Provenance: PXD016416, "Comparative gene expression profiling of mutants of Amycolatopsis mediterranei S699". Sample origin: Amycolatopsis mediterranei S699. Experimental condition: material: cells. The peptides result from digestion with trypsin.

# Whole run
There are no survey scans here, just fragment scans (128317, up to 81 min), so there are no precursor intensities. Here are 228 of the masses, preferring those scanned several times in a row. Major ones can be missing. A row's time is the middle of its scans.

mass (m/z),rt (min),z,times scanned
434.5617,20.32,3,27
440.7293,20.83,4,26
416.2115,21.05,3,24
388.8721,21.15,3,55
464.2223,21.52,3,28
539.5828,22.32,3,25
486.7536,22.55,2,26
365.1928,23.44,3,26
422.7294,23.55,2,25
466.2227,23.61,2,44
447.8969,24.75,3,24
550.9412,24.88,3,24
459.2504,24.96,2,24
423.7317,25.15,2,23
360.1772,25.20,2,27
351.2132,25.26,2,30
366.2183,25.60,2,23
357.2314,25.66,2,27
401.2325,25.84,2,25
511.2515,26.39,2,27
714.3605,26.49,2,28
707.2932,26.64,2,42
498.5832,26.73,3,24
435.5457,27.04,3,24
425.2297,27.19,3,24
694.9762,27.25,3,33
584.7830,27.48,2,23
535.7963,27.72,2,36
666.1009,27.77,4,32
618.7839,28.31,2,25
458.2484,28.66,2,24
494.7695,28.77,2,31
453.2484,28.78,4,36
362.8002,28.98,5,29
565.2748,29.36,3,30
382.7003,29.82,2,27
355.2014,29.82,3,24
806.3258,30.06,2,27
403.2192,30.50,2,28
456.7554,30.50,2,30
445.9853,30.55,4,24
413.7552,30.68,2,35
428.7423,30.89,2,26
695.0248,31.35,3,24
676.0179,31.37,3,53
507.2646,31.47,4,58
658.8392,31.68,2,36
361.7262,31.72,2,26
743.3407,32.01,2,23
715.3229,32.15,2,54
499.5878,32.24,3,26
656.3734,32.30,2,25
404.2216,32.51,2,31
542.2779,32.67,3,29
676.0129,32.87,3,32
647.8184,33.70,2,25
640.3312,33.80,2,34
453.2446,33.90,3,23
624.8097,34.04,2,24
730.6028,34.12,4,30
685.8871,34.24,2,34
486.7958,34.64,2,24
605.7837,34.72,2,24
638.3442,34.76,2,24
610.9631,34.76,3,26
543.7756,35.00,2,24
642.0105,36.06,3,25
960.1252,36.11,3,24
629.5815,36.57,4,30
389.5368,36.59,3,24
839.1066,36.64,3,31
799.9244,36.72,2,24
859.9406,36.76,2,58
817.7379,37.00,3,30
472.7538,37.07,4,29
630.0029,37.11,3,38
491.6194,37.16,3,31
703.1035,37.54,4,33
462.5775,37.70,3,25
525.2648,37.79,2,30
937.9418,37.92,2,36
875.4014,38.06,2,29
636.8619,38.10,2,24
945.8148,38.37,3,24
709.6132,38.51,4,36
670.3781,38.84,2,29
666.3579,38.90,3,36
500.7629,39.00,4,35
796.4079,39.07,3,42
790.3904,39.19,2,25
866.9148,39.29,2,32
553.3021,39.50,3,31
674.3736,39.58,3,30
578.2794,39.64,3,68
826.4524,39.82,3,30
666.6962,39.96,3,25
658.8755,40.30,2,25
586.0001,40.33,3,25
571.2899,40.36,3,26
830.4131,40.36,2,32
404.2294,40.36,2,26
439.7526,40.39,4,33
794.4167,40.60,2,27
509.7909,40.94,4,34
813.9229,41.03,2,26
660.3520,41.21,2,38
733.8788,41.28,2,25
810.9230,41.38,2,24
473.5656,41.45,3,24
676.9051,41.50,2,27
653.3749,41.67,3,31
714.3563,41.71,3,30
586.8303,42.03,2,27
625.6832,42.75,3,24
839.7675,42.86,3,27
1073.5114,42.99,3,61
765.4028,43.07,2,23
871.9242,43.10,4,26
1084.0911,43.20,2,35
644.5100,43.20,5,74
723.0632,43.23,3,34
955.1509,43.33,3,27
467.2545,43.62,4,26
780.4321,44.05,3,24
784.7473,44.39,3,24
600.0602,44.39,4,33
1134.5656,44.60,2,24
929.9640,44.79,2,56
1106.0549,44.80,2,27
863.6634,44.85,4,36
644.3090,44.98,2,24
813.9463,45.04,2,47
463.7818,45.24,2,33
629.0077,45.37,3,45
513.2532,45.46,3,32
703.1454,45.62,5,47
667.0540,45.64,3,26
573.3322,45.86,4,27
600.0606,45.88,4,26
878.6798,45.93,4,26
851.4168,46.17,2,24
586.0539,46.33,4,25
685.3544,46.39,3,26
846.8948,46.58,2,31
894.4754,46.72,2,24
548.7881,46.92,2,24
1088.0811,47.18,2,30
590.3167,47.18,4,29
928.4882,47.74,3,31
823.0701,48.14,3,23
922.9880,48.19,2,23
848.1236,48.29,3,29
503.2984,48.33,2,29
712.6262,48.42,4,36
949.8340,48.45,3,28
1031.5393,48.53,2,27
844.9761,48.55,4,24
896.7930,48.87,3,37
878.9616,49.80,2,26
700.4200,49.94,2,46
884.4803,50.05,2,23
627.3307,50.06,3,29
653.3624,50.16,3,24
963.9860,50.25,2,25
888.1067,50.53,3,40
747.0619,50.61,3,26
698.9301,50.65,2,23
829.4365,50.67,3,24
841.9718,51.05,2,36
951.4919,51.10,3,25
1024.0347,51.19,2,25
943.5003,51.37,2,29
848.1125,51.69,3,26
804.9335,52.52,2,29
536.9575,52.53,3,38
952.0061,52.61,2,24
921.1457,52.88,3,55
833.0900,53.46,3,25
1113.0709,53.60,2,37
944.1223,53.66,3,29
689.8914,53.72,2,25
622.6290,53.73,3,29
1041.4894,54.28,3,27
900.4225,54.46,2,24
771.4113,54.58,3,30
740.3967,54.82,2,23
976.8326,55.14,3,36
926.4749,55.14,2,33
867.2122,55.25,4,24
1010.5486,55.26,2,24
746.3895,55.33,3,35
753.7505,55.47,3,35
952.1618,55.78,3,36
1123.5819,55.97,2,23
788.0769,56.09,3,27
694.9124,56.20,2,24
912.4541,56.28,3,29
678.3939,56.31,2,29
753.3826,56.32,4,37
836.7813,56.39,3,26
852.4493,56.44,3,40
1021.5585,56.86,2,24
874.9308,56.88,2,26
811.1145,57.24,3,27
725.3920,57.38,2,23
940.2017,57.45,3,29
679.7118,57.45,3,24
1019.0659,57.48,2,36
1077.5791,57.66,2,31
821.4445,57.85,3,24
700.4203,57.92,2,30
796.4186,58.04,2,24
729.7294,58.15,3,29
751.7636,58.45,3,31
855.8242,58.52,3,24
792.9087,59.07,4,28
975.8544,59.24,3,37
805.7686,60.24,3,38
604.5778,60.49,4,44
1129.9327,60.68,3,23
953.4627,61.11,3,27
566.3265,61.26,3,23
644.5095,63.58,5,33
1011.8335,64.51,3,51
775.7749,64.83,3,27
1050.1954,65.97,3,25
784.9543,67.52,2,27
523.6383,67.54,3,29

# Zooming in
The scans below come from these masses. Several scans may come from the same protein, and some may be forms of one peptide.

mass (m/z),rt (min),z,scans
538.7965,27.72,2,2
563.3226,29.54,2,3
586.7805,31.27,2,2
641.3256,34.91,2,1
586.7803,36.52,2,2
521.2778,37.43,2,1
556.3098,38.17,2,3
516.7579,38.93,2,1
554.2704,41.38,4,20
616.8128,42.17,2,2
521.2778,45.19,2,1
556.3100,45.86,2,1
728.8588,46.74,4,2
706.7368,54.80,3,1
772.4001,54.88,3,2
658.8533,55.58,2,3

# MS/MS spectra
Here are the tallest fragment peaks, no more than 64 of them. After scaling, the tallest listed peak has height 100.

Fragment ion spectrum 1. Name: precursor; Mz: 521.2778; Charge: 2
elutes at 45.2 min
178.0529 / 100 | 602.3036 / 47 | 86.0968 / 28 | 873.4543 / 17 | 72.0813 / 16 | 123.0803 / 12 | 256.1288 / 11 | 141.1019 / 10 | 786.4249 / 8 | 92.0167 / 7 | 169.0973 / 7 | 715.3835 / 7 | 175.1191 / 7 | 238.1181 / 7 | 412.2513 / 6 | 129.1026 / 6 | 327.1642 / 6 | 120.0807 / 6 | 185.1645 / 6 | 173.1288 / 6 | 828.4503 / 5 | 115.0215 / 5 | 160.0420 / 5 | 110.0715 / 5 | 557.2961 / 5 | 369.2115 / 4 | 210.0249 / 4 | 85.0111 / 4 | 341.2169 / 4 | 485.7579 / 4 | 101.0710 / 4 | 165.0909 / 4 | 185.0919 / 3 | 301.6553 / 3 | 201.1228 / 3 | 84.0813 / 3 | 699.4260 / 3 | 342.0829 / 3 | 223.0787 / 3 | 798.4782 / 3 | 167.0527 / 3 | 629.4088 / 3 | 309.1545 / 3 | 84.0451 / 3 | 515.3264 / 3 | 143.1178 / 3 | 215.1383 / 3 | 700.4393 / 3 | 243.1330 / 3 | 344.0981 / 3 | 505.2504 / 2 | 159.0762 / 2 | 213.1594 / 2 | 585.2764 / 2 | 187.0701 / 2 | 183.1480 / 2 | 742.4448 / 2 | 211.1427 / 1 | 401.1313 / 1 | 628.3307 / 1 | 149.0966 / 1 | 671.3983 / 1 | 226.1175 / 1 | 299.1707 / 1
Top candidate: APSALPGWSR - secure
Annotated peaks: 602.3036: y5, 86.0968: immonium L/I, 873.4543: y8, 256.1288: b3, 141.1019: a2, 786.4249: y7, 169.0973: b2, 715.3835: y6, 175.1191: y1, 238.1181: b3-H2O, 327.1642: b4, 369.2115: int(PSAL), 485.7579: y9^2+, 301.6553: y5^2+, 309.1545: b4-H2O, 505.2504: y4, 585.2764: y5-NH3, 299.1707: a4

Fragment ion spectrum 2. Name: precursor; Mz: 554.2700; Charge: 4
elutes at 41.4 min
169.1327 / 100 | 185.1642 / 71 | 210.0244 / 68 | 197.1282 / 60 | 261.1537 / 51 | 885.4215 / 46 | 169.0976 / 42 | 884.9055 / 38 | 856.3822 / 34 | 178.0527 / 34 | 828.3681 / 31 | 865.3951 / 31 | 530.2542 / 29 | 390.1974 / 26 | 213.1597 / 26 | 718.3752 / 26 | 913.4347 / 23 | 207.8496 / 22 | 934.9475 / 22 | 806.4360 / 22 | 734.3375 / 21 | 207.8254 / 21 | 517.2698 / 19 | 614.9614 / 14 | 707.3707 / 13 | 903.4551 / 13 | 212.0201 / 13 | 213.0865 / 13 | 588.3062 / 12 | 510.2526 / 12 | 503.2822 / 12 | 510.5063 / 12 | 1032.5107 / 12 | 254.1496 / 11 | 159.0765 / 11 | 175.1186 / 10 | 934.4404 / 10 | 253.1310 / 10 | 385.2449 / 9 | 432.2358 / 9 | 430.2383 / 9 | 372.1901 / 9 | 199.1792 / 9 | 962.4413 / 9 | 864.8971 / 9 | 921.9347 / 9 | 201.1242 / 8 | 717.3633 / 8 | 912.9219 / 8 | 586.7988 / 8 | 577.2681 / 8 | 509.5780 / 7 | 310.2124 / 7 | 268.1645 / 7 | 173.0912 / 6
Top candidate: unassigned

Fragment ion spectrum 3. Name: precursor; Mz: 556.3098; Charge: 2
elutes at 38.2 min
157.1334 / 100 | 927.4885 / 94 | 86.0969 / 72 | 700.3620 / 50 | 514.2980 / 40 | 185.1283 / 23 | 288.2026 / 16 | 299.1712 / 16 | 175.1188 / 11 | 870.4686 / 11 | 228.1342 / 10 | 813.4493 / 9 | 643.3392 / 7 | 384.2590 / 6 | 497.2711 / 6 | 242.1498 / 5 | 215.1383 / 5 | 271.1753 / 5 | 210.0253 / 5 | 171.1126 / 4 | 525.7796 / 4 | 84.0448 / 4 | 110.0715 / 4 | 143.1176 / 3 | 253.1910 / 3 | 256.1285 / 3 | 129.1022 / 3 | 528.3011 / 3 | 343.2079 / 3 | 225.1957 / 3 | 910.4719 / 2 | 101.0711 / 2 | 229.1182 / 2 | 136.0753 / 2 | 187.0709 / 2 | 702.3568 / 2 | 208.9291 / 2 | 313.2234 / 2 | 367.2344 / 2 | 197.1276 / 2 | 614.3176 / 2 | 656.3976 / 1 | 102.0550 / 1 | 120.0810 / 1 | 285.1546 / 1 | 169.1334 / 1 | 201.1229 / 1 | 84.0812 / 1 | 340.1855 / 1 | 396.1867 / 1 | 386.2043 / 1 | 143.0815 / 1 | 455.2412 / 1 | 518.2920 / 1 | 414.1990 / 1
Top candidate: AIGGLGEPELR - secure
Annotated peaks: 157.1334: a2, 927.4885: y9, 86.0969: immonium L/I, 700.3620: y6, 514.2980: y4, 185.1283: b2, 288.2026: y2, 299.1712: b4, 175.1188: y1, 870.4686: y8, 228.1342: int(IGG), 813.4493: y7, 643.3392: y5, 497.2711: y4-NH3, 242.1498: b3, 271.1753: y2-NH3, 171.1126: int(IG), 84.0448: immonium E-H2O, 143.1176: int(IG-CO), 187.0709: int(GE), 102.0550: immonium E, 285.1546: int(GGLG), 340.1855: int(PEL), 455.2412: y9-H2O^2+

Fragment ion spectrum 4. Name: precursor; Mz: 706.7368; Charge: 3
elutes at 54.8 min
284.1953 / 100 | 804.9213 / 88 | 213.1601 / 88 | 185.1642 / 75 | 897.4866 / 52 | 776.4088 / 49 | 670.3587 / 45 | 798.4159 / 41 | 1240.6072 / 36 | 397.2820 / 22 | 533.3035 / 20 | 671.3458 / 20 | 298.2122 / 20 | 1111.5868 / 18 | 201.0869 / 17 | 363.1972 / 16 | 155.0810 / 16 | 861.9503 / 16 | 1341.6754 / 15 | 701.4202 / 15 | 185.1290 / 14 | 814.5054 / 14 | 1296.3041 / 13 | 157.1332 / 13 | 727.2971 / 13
Top candidate: VLALLGPLTEDVVQHAVTSR - secure
Annotated peaks: 284.1953: b3, 804.9213: y15^2+, 213.1601: b2, 185.1642: a2, 897.4866: y8, 776.4088: y14^2+, 670.3587: y6, 798.4159: y7, 1240.6072: y11, 397.2820: b4, 533.3035: y5, 671.3458: y12^2+, 298.2122: int(LAL), 1111.5868: y10, 363.1972: y3, 155.0810: int(GP), 1341.6754: y12, 185.1290: int(LA), 157.1332: int(LA-CO)

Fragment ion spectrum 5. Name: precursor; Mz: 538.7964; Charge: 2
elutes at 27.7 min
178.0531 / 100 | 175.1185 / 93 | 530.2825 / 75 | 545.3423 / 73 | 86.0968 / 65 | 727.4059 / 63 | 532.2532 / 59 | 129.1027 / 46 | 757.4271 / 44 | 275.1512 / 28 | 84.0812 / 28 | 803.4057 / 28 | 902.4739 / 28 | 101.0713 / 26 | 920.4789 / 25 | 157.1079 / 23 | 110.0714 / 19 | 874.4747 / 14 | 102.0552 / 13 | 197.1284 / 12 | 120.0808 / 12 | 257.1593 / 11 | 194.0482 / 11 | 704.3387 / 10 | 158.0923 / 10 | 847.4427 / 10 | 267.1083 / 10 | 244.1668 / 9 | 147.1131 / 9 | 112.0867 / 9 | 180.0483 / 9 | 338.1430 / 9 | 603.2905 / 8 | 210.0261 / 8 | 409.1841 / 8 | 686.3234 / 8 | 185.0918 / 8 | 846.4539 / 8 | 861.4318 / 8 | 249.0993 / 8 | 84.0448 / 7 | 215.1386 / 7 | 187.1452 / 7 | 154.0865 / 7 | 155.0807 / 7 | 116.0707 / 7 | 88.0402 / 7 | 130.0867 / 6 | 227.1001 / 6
Top candidate: RYPDATVVR - secure
Annotated peaks: 175.1185: y1, 530.2825: parent-NH3^2+, 545.3423: y5, 532.2532: b4, 757.4271: y7, 803.4057: b7, 902.4739: b8, 920.4789: y8, 157.1079: y1-H2O, 874.4747: a8, 257.1593: y2-NH3, 704.3387: b6, 158.0923: y1-NH3, 112.0867: immonium R-NH3, 603.2905: b5, 686.3234: b6-H2O, 88.0402: immonium D

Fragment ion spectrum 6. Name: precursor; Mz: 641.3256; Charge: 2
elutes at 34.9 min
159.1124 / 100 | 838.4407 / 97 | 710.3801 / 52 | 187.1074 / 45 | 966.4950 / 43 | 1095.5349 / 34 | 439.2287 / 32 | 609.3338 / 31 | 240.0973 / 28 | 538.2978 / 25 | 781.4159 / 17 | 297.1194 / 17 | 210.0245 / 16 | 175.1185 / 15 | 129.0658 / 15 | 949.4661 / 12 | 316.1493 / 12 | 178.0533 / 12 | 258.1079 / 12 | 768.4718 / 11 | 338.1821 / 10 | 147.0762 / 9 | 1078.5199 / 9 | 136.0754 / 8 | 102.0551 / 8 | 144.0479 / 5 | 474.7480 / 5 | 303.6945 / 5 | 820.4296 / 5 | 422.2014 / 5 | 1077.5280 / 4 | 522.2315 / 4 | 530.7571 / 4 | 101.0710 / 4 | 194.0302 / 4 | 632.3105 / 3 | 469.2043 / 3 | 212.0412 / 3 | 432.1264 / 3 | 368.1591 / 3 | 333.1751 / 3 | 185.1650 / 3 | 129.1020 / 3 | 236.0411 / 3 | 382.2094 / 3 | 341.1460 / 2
Top candidate: not identified

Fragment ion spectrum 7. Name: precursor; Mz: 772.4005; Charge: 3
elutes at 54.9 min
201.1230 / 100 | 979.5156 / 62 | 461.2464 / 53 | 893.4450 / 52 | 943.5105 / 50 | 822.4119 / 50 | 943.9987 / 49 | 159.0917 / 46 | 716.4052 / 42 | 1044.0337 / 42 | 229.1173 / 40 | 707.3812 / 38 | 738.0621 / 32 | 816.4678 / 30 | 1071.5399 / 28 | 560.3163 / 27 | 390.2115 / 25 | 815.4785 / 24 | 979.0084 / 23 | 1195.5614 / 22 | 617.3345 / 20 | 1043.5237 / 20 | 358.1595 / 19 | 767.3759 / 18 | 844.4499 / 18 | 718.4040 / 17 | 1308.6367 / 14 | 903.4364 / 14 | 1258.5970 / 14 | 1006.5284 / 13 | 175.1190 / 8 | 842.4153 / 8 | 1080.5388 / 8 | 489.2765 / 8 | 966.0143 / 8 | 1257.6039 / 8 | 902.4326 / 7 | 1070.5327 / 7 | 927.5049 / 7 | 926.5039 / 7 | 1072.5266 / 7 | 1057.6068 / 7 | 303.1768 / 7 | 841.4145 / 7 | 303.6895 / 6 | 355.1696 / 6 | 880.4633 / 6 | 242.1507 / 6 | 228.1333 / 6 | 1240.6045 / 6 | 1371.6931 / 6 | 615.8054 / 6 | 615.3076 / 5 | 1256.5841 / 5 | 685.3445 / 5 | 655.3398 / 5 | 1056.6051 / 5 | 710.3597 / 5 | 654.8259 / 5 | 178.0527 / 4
Top candidate: DIEAGAQRPAADLLADFVASAGR with an M+1 precursor - secure
Annotated peaks: 201.1230: a2, 979.5156: y20^2+ iso1, 461.2464: y5, 893.4450: y9, 943.5105: y19^2+, 822.4119: y8, 1044.0337: y21^2+ iso1, 229.1173: b2, 707.3812: y7, 560.3163: y6, 390.2115: y4, 979.0084: y20^2+, 1195.5614: b12, 1043.5237: y21^2+, 358.1595: b3, 1308.6367: b13, 1006.5284: y10, 175.1190: y1, 842.4153: b8 iso1, 1080.5388: b11, 1070.5327: b22^2+, 303.1768: y3, 841.4145: b8, 654.8259: b13^2+

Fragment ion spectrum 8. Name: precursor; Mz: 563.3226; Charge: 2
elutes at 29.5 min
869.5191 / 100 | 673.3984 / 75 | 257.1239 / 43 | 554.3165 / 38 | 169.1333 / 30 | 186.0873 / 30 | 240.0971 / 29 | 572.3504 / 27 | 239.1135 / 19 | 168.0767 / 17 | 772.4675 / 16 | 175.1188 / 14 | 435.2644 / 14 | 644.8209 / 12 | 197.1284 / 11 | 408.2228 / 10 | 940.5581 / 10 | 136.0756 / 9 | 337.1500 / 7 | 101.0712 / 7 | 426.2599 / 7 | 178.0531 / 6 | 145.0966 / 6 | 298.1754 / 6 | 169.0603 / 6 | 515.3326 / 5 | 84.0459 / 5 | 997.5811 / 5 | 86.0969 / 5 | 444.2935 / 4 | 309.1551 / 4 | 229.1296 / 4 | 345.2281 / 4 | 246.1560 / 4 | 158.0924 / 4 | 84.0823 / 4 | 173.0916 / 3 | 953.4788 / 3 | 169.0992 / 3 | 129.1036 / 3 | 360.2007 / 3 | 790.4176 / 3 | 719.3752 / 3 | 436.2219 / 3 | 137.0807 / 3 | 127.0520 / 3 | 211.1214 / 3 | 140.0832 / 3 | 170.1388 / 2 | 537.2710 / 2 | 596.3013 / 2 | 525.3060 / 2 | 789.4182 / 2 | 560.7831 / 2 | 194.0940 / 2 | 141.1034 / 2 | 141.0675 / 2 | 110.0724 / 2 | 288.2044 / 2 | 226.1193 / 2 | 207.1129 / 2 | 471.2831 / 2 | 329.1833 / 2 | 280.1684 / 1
Top candidate: QGAPVTGAVVAR - secure
Annotated peaks: 869.5191: y9, 673.3984: y7, 257.1239: b3, 554.3165: parent-H2O^2+, 169.1333: int(PV-CO), 186.0873: b2, 240.0971: b3-NH3, 572.3504: y6, 239.1135: b3-H2O, 168.0767: b2-H2O, 772.4675: y8, 175.1188: y1, 435.2644: y9^2+, 197.1284: int(PV), 940.5581: y10, 337.1500: b4-NH3, 101.0712: a1, 426.2599: y9-H2O^2+, 298.1754: int(PVT), 169.0603: b2-NH3, 515.3326: y5, 997.5811: y11, 444.2935: y4, 229.1296: a3, 345.2281: y3, 246.1560: y2, 158.0924: a2, 436.2219: b5-NH3, 170.1388: int(PV-CO) iso1, 537.2710: b6-NH3, 525.3060: int(PVTGAV), 226.1193: int(GAP), 329.1833: int(VTGA)

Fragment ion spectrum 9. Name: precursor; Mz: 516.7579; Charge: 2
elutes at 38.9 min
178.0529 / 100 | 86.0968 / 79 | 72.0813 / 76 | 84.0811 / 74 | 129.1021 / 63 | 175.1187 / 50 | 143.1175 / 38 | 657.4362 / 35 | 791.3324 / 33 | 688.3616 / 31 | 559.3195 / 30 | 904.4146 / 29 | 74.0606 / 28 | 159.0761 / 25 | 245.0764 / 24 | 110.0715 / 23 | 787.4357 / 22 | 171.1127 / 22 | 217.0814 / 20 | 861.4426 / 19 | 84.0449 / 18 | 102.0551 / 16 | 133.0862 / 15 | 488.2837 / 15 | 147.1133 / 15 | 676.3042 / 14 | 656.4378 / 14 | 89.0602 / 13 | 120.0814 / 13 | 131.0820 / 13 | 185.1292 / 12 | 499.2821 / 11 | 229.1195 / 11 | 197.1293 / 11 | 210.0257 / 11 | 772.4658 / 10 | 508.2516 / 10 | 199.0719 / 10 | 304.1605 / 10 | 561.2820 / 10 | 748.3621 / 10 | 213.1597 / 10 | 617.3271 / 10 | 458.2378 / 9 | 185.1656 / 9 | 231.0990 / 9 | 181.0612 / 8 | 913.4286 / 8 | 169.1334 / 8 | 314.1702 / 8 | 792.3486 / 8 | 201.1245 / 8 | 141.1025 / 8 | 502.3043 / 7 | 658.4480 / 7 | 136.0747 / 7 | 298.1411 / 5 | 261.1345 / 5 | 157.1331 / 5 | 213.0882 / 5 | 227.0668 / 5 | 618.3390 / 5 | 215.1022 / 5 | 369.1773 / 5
Top candidate: KLDDEWAR - secure
Annotated peaks: 86.0968: immonium L/I, 84.0811: immonium K-NH3, 175.1187: y1, 791.3324: y6, 904.4146: y7, 84.0449: immonium E-H2O, 102.0551: immonium E, 676.3042: y5, 561.2820: y4

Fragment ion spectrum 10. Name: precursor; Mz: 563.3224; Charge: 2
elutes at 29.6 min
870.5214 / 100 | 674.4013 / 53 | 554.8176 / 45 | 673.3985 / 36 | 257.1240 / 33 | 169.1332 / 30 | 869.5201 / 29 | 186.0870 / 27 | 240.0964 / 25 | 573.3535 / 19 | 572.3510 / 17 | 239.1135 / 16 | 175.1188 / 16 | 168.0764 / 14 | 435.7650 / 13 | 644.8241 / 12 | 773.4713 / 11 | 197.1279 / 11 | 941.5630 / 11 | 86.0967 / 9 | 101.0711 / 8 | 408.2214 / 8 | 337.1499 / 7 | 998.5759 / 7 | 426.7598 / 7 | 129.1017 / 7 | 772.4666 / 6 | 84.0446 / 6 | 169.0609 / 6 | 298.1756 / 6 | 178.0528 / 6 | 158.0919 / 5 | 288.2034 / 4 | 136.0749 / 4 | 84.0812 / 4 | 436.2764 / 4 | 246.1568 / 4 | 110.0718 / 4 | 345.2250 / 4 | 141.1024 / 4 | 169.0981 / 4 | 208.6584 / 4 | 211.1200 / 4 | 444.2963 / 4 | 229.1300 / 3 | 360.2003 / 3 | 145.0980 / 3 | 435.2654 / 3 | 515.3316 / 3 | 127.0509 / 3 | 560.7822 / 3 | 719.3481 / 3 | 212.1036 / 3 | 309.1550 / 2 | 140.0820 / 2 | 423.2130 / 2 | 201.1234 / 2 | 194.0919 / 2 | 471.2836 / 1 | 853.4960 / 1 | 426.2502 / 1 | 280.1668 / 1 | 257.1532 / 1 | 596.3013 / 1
The same precursor as scan 8 and at about the same time. The peaks in common include scan 8's y3, y4, y5, y6, y7, y8, y9 and y9^2+.
Top candidate: QGAPVTGAVVAR - secure
Annotated peaks: 673.3985: y7, 257.1240: b3, 169.1332: int(PV-CO), 869.5201: y9, 186.0870: b2, 240.0964: b3-NH3, 572.3510: y6, 239.1135: b3-H2O, 175.1188: y1, 168.0764: b2-H2O, 197.1279: int(PV), 101.0711: a1, 337.1499: b4-NH3, 772.4666: y8, 84.0446: immonium Q-NH3, 169.0609: b2-NH3, 298.1756: int(PVT), 158.0919: a2, 246.1568: y2, 345.2250: y3, 141.1024: int(AP-CO), 169.0981: int(AP), 444.2963: y4, 229.1300: a3, 435.2654: y9^2+, 515.3316: y5, 201.1234: int(VT), 280.1668: int(PVT-H2O)

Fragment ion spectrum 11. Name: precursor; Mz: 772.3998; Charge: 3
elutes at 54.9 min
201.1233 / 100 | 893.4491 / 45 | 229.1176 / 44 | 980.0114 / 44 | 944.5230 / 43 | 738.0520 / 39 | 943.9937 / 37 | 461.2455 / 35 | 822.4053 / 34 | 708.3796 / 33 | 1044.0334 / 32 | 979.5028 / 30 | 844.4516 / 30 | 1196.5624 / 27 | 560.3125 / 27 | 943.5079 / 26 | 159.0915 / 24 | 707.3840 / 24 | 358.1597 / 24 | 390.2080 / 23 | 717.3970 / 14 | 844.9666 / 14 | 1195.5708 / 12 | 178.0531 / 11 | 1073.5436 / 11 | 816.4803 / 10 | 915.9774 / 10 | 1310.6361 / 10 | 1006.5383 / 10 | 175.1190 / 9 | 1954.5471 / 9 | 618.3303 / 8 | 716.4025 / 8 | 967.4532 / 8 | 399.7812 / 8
Top candidate: DIEAGAQ(+0.98)RPAADLLADFVASAGR - uncertain; else DIEAGAQRPAADLLADFVASAGR with an M+1 precursor - uncertain
The extra dalton could be deamidation or an isotope peak.
Annotated peaks, taking the likeliest candidate: 201.1233: a2, 893.4491: y9, 229.1176: b2, 980.0114: y20^2+ iso1, 943.9937: y19^2+, 461.2455: y5, 822.4053: y8, 1044.0334: y21^2+, 979.5028: y20^2+, 1196.5624: b12, 560.3125: y6, 707.3840: y7, 358.1597: b3, 390.2080: y4, 1006.5383: y10, 175.1190: y1

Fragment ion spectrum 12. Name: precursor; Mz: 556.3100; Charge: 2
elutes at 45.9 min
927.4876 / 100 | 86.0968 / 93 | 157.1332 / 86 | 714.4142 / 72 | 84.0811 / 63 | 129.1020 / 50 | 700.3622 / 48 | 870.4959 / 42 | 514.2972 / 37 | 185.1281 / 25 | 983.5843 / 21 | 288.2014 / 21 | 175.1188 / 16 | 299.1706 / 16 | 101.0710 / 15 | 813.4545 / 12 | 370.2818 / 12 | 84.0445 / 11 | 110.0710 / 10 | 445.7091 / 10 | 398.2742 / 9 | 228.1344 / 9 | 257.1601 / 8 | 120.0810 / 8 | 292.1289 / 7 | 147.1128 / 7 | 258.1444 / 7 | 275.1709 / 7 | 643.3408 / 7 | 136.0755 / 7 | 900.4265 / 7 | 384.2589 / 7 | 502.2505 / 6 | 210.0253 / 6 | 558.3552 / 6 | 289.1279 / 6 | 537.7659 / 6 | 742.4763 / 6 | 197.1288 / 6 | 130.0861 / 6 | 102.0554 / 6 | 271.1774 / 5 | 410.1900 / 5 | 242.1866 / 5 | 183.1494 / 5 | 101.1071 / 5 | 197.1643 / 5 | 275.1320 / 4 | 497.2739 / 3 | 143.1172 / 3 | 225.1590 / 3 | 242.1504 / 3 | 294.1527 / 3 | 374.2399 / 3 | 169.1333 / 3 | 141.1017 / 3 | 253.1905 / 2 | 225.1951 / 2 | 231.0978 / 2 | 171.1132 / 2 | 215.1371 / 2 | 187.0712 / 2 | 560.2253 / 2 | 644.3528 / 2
The same precursor as scan 3, but 8 min later. Shared peaks include that scan's b3, b4, y1, y2, y4, y5, y6 and y9.
Top candidate: AIGGLGEPELR - secure
Annotated peaks: 927.4876: y9, 86.0968: immonium L/I, 157.1332: a2, 700.3622: y6, 514.2972: y4, 185.1281: b2, 288.2014: y2, 175.1188: y1, 299.1706: b4, 84.0445: immonium E-H2O, 228.1344: int(IGG), 643.3408: y5, 102.0554: immonium E, 271.1774: y2-NH3, 497.2739: y4-NH3, 143.1172: int(IG-CO), 242.1504: b3, 171.1132: int(IG), 187.0712: int(GE)

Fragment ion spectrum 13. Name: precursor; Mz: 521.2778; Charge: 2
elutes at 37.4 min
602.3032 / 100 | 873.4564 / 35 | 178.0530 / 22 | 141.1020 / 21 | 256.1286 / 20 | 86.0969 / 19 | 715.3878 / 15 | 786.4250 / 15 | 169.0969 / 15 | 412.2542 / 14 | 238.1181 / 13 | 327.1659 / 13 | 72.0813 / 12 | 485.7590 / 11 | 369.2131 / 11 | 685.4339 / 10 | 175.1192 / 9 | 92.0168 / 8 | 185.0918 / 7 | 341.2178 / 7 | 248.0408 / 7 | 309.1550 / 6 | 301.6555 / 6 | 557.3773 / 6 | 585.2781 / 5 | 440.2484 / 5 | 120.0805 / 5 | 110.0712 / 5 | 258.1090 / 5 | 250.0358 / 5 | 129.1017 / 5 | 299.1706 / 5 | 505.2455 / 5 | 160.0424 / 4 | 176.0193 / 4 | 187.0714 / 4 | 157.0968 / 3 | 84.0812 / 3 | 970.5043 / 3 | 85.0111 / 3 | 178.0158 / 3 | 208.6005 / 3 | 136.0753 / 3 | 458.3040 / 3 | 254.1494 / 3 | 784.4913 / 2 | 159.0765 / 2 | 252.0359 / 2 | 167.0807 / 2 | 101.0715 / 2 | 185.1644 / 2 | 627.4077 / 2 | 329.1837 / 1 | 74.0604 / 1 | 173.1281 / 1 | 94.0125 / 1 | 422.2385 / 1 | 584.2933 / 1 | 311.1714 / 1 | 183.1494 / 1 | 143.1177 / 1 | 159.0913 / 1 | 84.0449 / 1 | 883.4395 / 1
The same precursor as scan 1, but 8 min earlier. Recurring here: that scan's b4, y1, y5, y5^2+, y6, y7, y8 and y9^2+.
Top candidate: APSALPGWSR - secure
Annotated peaks: 602.3032: y5, 873.4564: y8, 141.1020: a2, 256.1286: b3, 86.0969: immonium L/I, 715.3878: y6, 786.4250: y7, 169.0969: b2, 412.2542: a5, 238.1181: b3-H2O, 327.1659: b4, 485.7590: y9^2+, 369.2131: int(PSAL), 175.1192: y1, 185.0918: int(PS), 309.1550: b4-H2O, 301.6555: y5^2+, 585.2781: y5-NH3, 440.2484: b5, 299.1706: a4, 157.0968: int(PS-CO), 970.5043: y9, 159.0765: int(SA), 167.0807: int(PS-H2O), 422.2385: b5-H2O, 584.2933: y5-H2O, 159.0913: immonium W

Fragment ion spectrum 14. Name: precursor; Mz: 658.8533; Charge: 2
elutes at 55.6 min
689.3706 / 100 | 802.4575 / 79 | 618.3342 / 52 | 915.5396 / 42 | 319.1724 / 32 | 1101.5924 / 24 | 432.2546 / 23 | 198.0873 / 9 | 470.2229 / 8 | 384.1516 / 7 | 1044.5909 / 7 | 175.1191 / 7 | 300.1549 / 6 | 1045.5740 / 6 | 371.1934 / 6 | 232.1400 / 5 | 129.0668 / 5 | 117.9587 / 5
Top candidate: GSAGELLAWLSGR - secure
Annotated peaks: 689.3706: y6, 802.4575: y7, 618.3342: y5, 915.5396: y8, 319.1724: y3, 1101.5924: y10, 432.2546: y4, 198.0873: b3-H2O, 384.1516: b5-H2O, 1044.5909: y9, 175.1191: y1, 300.1549: int(GEL), 371.1934: int(AGEL), 232.1400: y2, 129.0668: int(AG)

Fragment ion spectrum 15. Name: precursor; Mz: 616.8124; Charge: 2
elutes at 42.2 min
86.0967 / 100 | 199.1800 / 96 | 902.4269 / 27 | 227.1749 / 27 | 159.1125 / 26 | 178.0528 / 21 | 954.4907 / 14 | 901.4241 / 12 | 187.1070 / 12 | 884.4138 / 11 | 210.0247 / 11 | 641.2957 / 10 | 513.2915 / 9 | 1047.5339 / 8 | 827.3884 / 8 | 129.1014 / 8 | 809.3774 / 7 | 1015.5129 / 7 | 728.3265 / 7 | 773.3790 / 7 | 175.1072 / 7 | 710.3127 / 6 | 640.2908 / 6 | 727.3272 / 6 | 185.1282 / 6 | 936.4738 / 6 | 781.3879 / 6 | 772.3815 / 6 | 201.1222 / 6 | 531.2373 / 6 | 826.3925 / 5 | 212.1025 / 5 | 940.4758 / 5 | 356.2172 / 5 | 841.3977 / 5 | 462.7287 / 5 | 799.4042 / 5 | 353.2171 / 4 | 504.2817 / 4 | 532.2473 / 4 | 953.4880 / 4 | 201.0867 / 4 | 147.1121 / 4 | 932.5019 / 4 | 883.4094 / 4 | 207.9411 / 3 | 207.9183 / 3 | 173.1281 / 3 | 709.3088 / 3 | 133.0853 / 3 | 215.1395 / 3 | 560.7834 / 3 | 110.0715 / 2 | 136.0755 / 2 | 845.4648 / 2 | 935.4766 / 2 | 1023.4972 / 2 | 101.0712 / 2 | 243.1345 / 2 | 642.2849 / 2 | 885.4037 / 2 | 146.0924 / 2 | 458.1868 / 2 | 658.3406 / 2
Top candidate: unknown

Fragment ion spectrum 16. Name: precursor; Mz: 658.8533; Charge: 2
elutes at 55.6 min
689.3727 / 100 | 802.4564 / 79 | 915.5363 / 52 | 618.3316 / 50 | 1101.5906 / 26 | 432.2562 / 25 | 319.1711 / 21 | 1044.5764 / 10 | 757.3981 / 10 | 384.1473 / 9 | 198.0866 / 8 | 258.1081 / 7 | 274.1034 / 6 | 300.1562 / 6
Same precursor as scan 14 and at about the same time. The peaks in common include scan 14's y3, y4, y5, y6, y7, y8, y9 and y10.
Top candidate: GSAGELLAWLSGR - secure
Annotated peaks: 689.3727: y6, 802.4564: y7, 915.5363: y8, 618.3316: y5, 1101.5906: y10, 432.2562: y4, 319.1711: y3, 1044.5764: y9, 384.1473: b5-H2O, 198.0866: b3-H2O, 258.1081: int(AGE), 300.1562: int(GEL)

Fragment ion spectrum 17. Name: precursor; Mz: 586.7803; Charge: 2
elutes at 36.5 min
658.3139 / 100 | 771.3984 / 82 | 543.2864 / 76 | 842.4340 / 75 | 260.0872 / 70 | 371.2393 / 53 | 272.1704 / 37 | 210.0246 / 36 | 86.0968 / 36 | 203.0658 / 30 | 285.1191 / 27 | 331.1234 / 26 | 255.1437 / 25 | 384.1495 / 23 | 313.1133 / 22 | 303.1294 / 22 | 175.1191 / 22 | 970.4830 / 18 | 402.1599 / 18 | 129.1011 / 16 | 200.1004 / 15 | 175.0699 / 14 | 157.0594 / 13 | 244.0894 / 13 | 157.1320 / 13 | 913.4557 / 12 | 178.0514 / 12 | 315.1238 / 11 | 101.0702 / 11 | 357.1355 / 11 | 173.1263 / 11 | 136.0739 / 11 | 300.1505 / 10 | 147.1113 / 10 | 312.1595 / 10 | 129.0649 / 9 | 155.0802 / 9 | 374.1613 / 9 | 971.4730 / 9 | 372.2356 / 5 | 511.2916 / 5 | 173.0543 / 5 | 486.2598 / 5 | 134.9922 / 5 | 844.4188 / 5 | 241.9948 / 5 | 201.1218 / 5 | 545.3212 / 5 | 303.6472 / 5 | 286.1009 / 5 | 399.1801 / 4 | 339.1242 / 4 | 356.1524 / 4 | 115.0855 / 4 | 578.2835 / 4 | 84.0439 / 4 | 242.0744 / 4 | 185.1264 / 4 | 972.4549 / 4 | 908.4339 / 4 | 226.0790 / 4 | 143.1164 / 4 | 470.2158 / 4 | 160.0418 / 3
Top candidate: SDGAALDGDVPR - secure
Annotated peaks: 658.3139: y6, 771.3984: y7, 543.2864: y5, 842.4340: y8, 260.0872: b3, 371.2393: y3, 272.1704: y2, 86.0968: immonium L/I, 203.0658: b2, 331.1234: b4, 255.1437: y2-NH3, 384.1495: b5-H2O, 313.1133: b4-H2O, 303.1294: a4, 175.1191: y1, 970.4830: y10, 402.1599: b5, 200.1004: int(GAA), 175.0699: a2, 157.1320: int(AL-CO), 101.0702: int(GA-CO), 129.0649: int(GA), 173.0543: int(DG), 486.2598: y4, 242.0744: b3-H2O, 185.1264: int(AL)

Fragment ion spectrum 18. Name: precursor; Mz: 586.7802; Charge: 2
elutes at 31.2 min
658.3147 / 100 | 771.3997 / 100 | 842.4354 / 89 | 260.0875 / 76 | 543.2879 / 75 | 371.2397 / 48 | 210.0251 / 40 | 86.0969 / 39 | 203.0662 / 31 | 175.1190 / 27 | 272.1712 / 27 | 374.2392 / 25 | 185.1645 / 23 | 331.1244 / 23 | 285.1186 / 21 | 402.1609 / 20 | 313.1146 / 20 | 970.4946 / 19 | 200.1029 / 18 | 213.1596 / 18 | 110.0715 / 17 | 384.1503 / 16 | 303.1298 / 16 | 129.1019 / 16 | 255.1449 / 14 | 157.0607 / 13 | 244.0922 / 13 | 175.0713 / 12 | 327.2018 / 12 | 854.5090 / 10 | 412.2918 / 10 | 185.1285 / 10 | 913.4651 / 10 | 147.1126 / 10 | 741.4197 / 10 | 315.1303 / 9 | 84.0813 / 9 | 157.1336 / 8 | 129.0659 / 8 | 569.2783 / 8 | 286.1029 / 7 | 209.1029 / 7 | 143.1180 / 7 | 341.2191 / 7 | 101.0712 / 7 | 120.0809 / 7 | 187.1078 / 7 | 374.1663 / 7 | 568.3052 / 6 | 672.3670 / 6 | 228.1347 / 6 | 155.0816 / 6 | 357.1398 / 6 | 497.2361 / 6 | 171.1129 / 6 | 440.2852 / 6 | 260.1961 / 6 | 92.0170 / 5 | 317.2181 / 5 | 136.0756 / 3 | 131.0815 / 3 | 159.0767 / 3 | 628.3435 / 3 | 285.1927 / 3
The same precursor as scan 17, but 5 min earlier. The peaks in common include scan 17's y1, y2, y3, y5, y6, y7, y8 and y10.
Top candidate: SDGAALDGDVPR - secure
Annotated peaks: 658.3147: y6, 771.3997: y7, 842.4354: y8, 260.0875: b3, 543.2879: y5, 371.2397: y3, 86.0969: immonium L/I, 203.0662: b2, 175.1190: y1, 272.1712: y2, 331.1244: b4, 402.1609: b5, 313.1146: b4-H2O, 970.4946: y10, 200.1029: int(GAA), 384.1503: b5-H2O, 303.1298: a4, 255.1449: y2-NH3, 244.0922: int(DGA), 175.0713: a2, 185.1285: int(AL), 913.4651: y9, 315.1303: int(DGAA), 157.1336: int(AL-CO), 129.0659: int(GA), 101.0712: int(GA-CO), 374.1663: a5, 497.2361: b6-H2O

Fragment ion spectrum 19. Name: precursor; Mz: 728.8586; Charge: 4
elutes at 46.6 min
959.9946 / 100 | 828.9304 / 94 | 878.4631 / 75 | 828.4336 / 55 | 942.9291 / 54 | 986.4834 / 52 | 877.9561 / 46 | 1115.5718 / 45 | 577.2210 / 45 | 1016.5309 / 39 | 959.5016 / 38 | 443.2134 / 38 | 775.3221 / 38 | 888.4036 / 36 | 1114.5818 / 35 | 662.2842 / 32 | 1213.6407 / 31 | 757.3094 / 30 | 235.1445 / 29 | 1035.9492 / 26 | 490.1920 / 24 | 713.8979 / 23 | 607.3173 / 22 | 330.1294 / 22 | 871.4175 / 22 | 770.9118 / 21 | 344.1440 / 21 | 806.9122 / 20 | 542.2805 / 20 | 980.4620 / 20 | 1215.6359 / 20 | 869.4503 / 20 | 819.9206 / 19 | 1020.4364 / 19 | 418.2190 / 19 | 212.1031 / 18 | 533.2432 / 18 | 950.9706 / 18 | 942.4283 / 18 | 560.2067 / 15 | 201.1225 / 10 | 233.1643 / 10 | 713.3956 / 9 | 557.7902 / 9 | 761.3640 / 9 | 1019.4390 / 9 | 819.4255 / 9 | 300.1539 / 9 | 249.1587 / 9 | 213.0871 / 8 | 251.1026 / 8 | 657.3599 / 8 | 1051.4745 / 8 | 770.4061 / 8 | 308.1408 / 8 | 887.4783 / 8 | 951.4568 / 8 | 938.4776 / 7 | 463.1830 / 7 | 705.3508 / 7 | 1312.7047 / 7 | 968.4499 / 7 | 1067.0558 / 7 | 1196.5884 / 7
Top candidate: unidentified

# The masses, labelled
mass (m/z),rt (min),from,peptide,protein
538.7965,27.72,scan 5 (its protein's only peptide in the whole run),RYPDATVVR,DNA 3'-5' helicase (A0A9R0NSC6) (rests on one peptide)
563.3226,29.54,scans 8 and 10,QGAPVTGAVVAR,Mycothiol-dependent maleylpyruvate isomerase (A0A9R0U692)
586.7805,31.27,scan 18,SDGAALDGDVPR,Mycothiol-dependent maleylpyruvate isomerase (A0A9R0U692)
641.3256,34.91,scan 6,not assigned,-
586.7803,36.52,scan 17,SDGAALDGDVPR,Mycothiol-dependent maleylpyruvate isomerase (A0A9R0U692)
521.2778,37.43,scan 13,APSALPGWSR,Mycothiol-dependent maleylpyruvate isomerase (A0A9R0U692)
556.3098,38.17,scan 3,AIGGLGEPELR,Mycothiol-dependent maleylpyruvate isomerase (A0A9R0U692)
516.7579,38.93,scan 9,KLDDEWAR,Mycothiol-dependent maleylpyruvate isomerase (A0A9R0U692)
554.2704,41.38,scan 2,not assigned,-
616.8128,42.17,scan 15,not assigned,-
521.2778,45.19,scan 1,APSALPGWSR,Mycothiol-dependent maleylpyruvate isomerase (A0A9R0U692)
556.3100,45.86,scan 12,AIGGLGEPELR,Mycothiol-dependent maleylpyruvate isomerase (A0A9R0U692)
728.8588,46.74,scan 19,not assigned,-
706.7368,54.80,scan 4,VLALLGPLTEDVVQHAVTSR,Mycothiol-dependent maleylpyruvate isomerase (A0A9R0U692)
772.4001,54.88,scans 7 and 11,DIEAGAQRPAADLLADFVASAGR with an M+1 precursor,Mycothiol-dependent maleylpyruvate isomerase (A0A9R0U692)
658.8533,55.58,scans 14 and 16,GSAGELLAWLSGR,Mycothiol-dependent maleylpyruvate isomerase (A0A9R0U692)

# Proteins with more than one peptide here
- Scans 1, 3, 4, 7, 8, 9, 10, 11, 12, 13, 14, 16, 17 and 18: 8 peptides of Mycothiol-dependent maleylpyruvate isomerase (RAM_03965, A0A9R0U692). These scans cover residues 16-44, 83-105, 126-137, 159-178 and 206-230 of its 235 residues.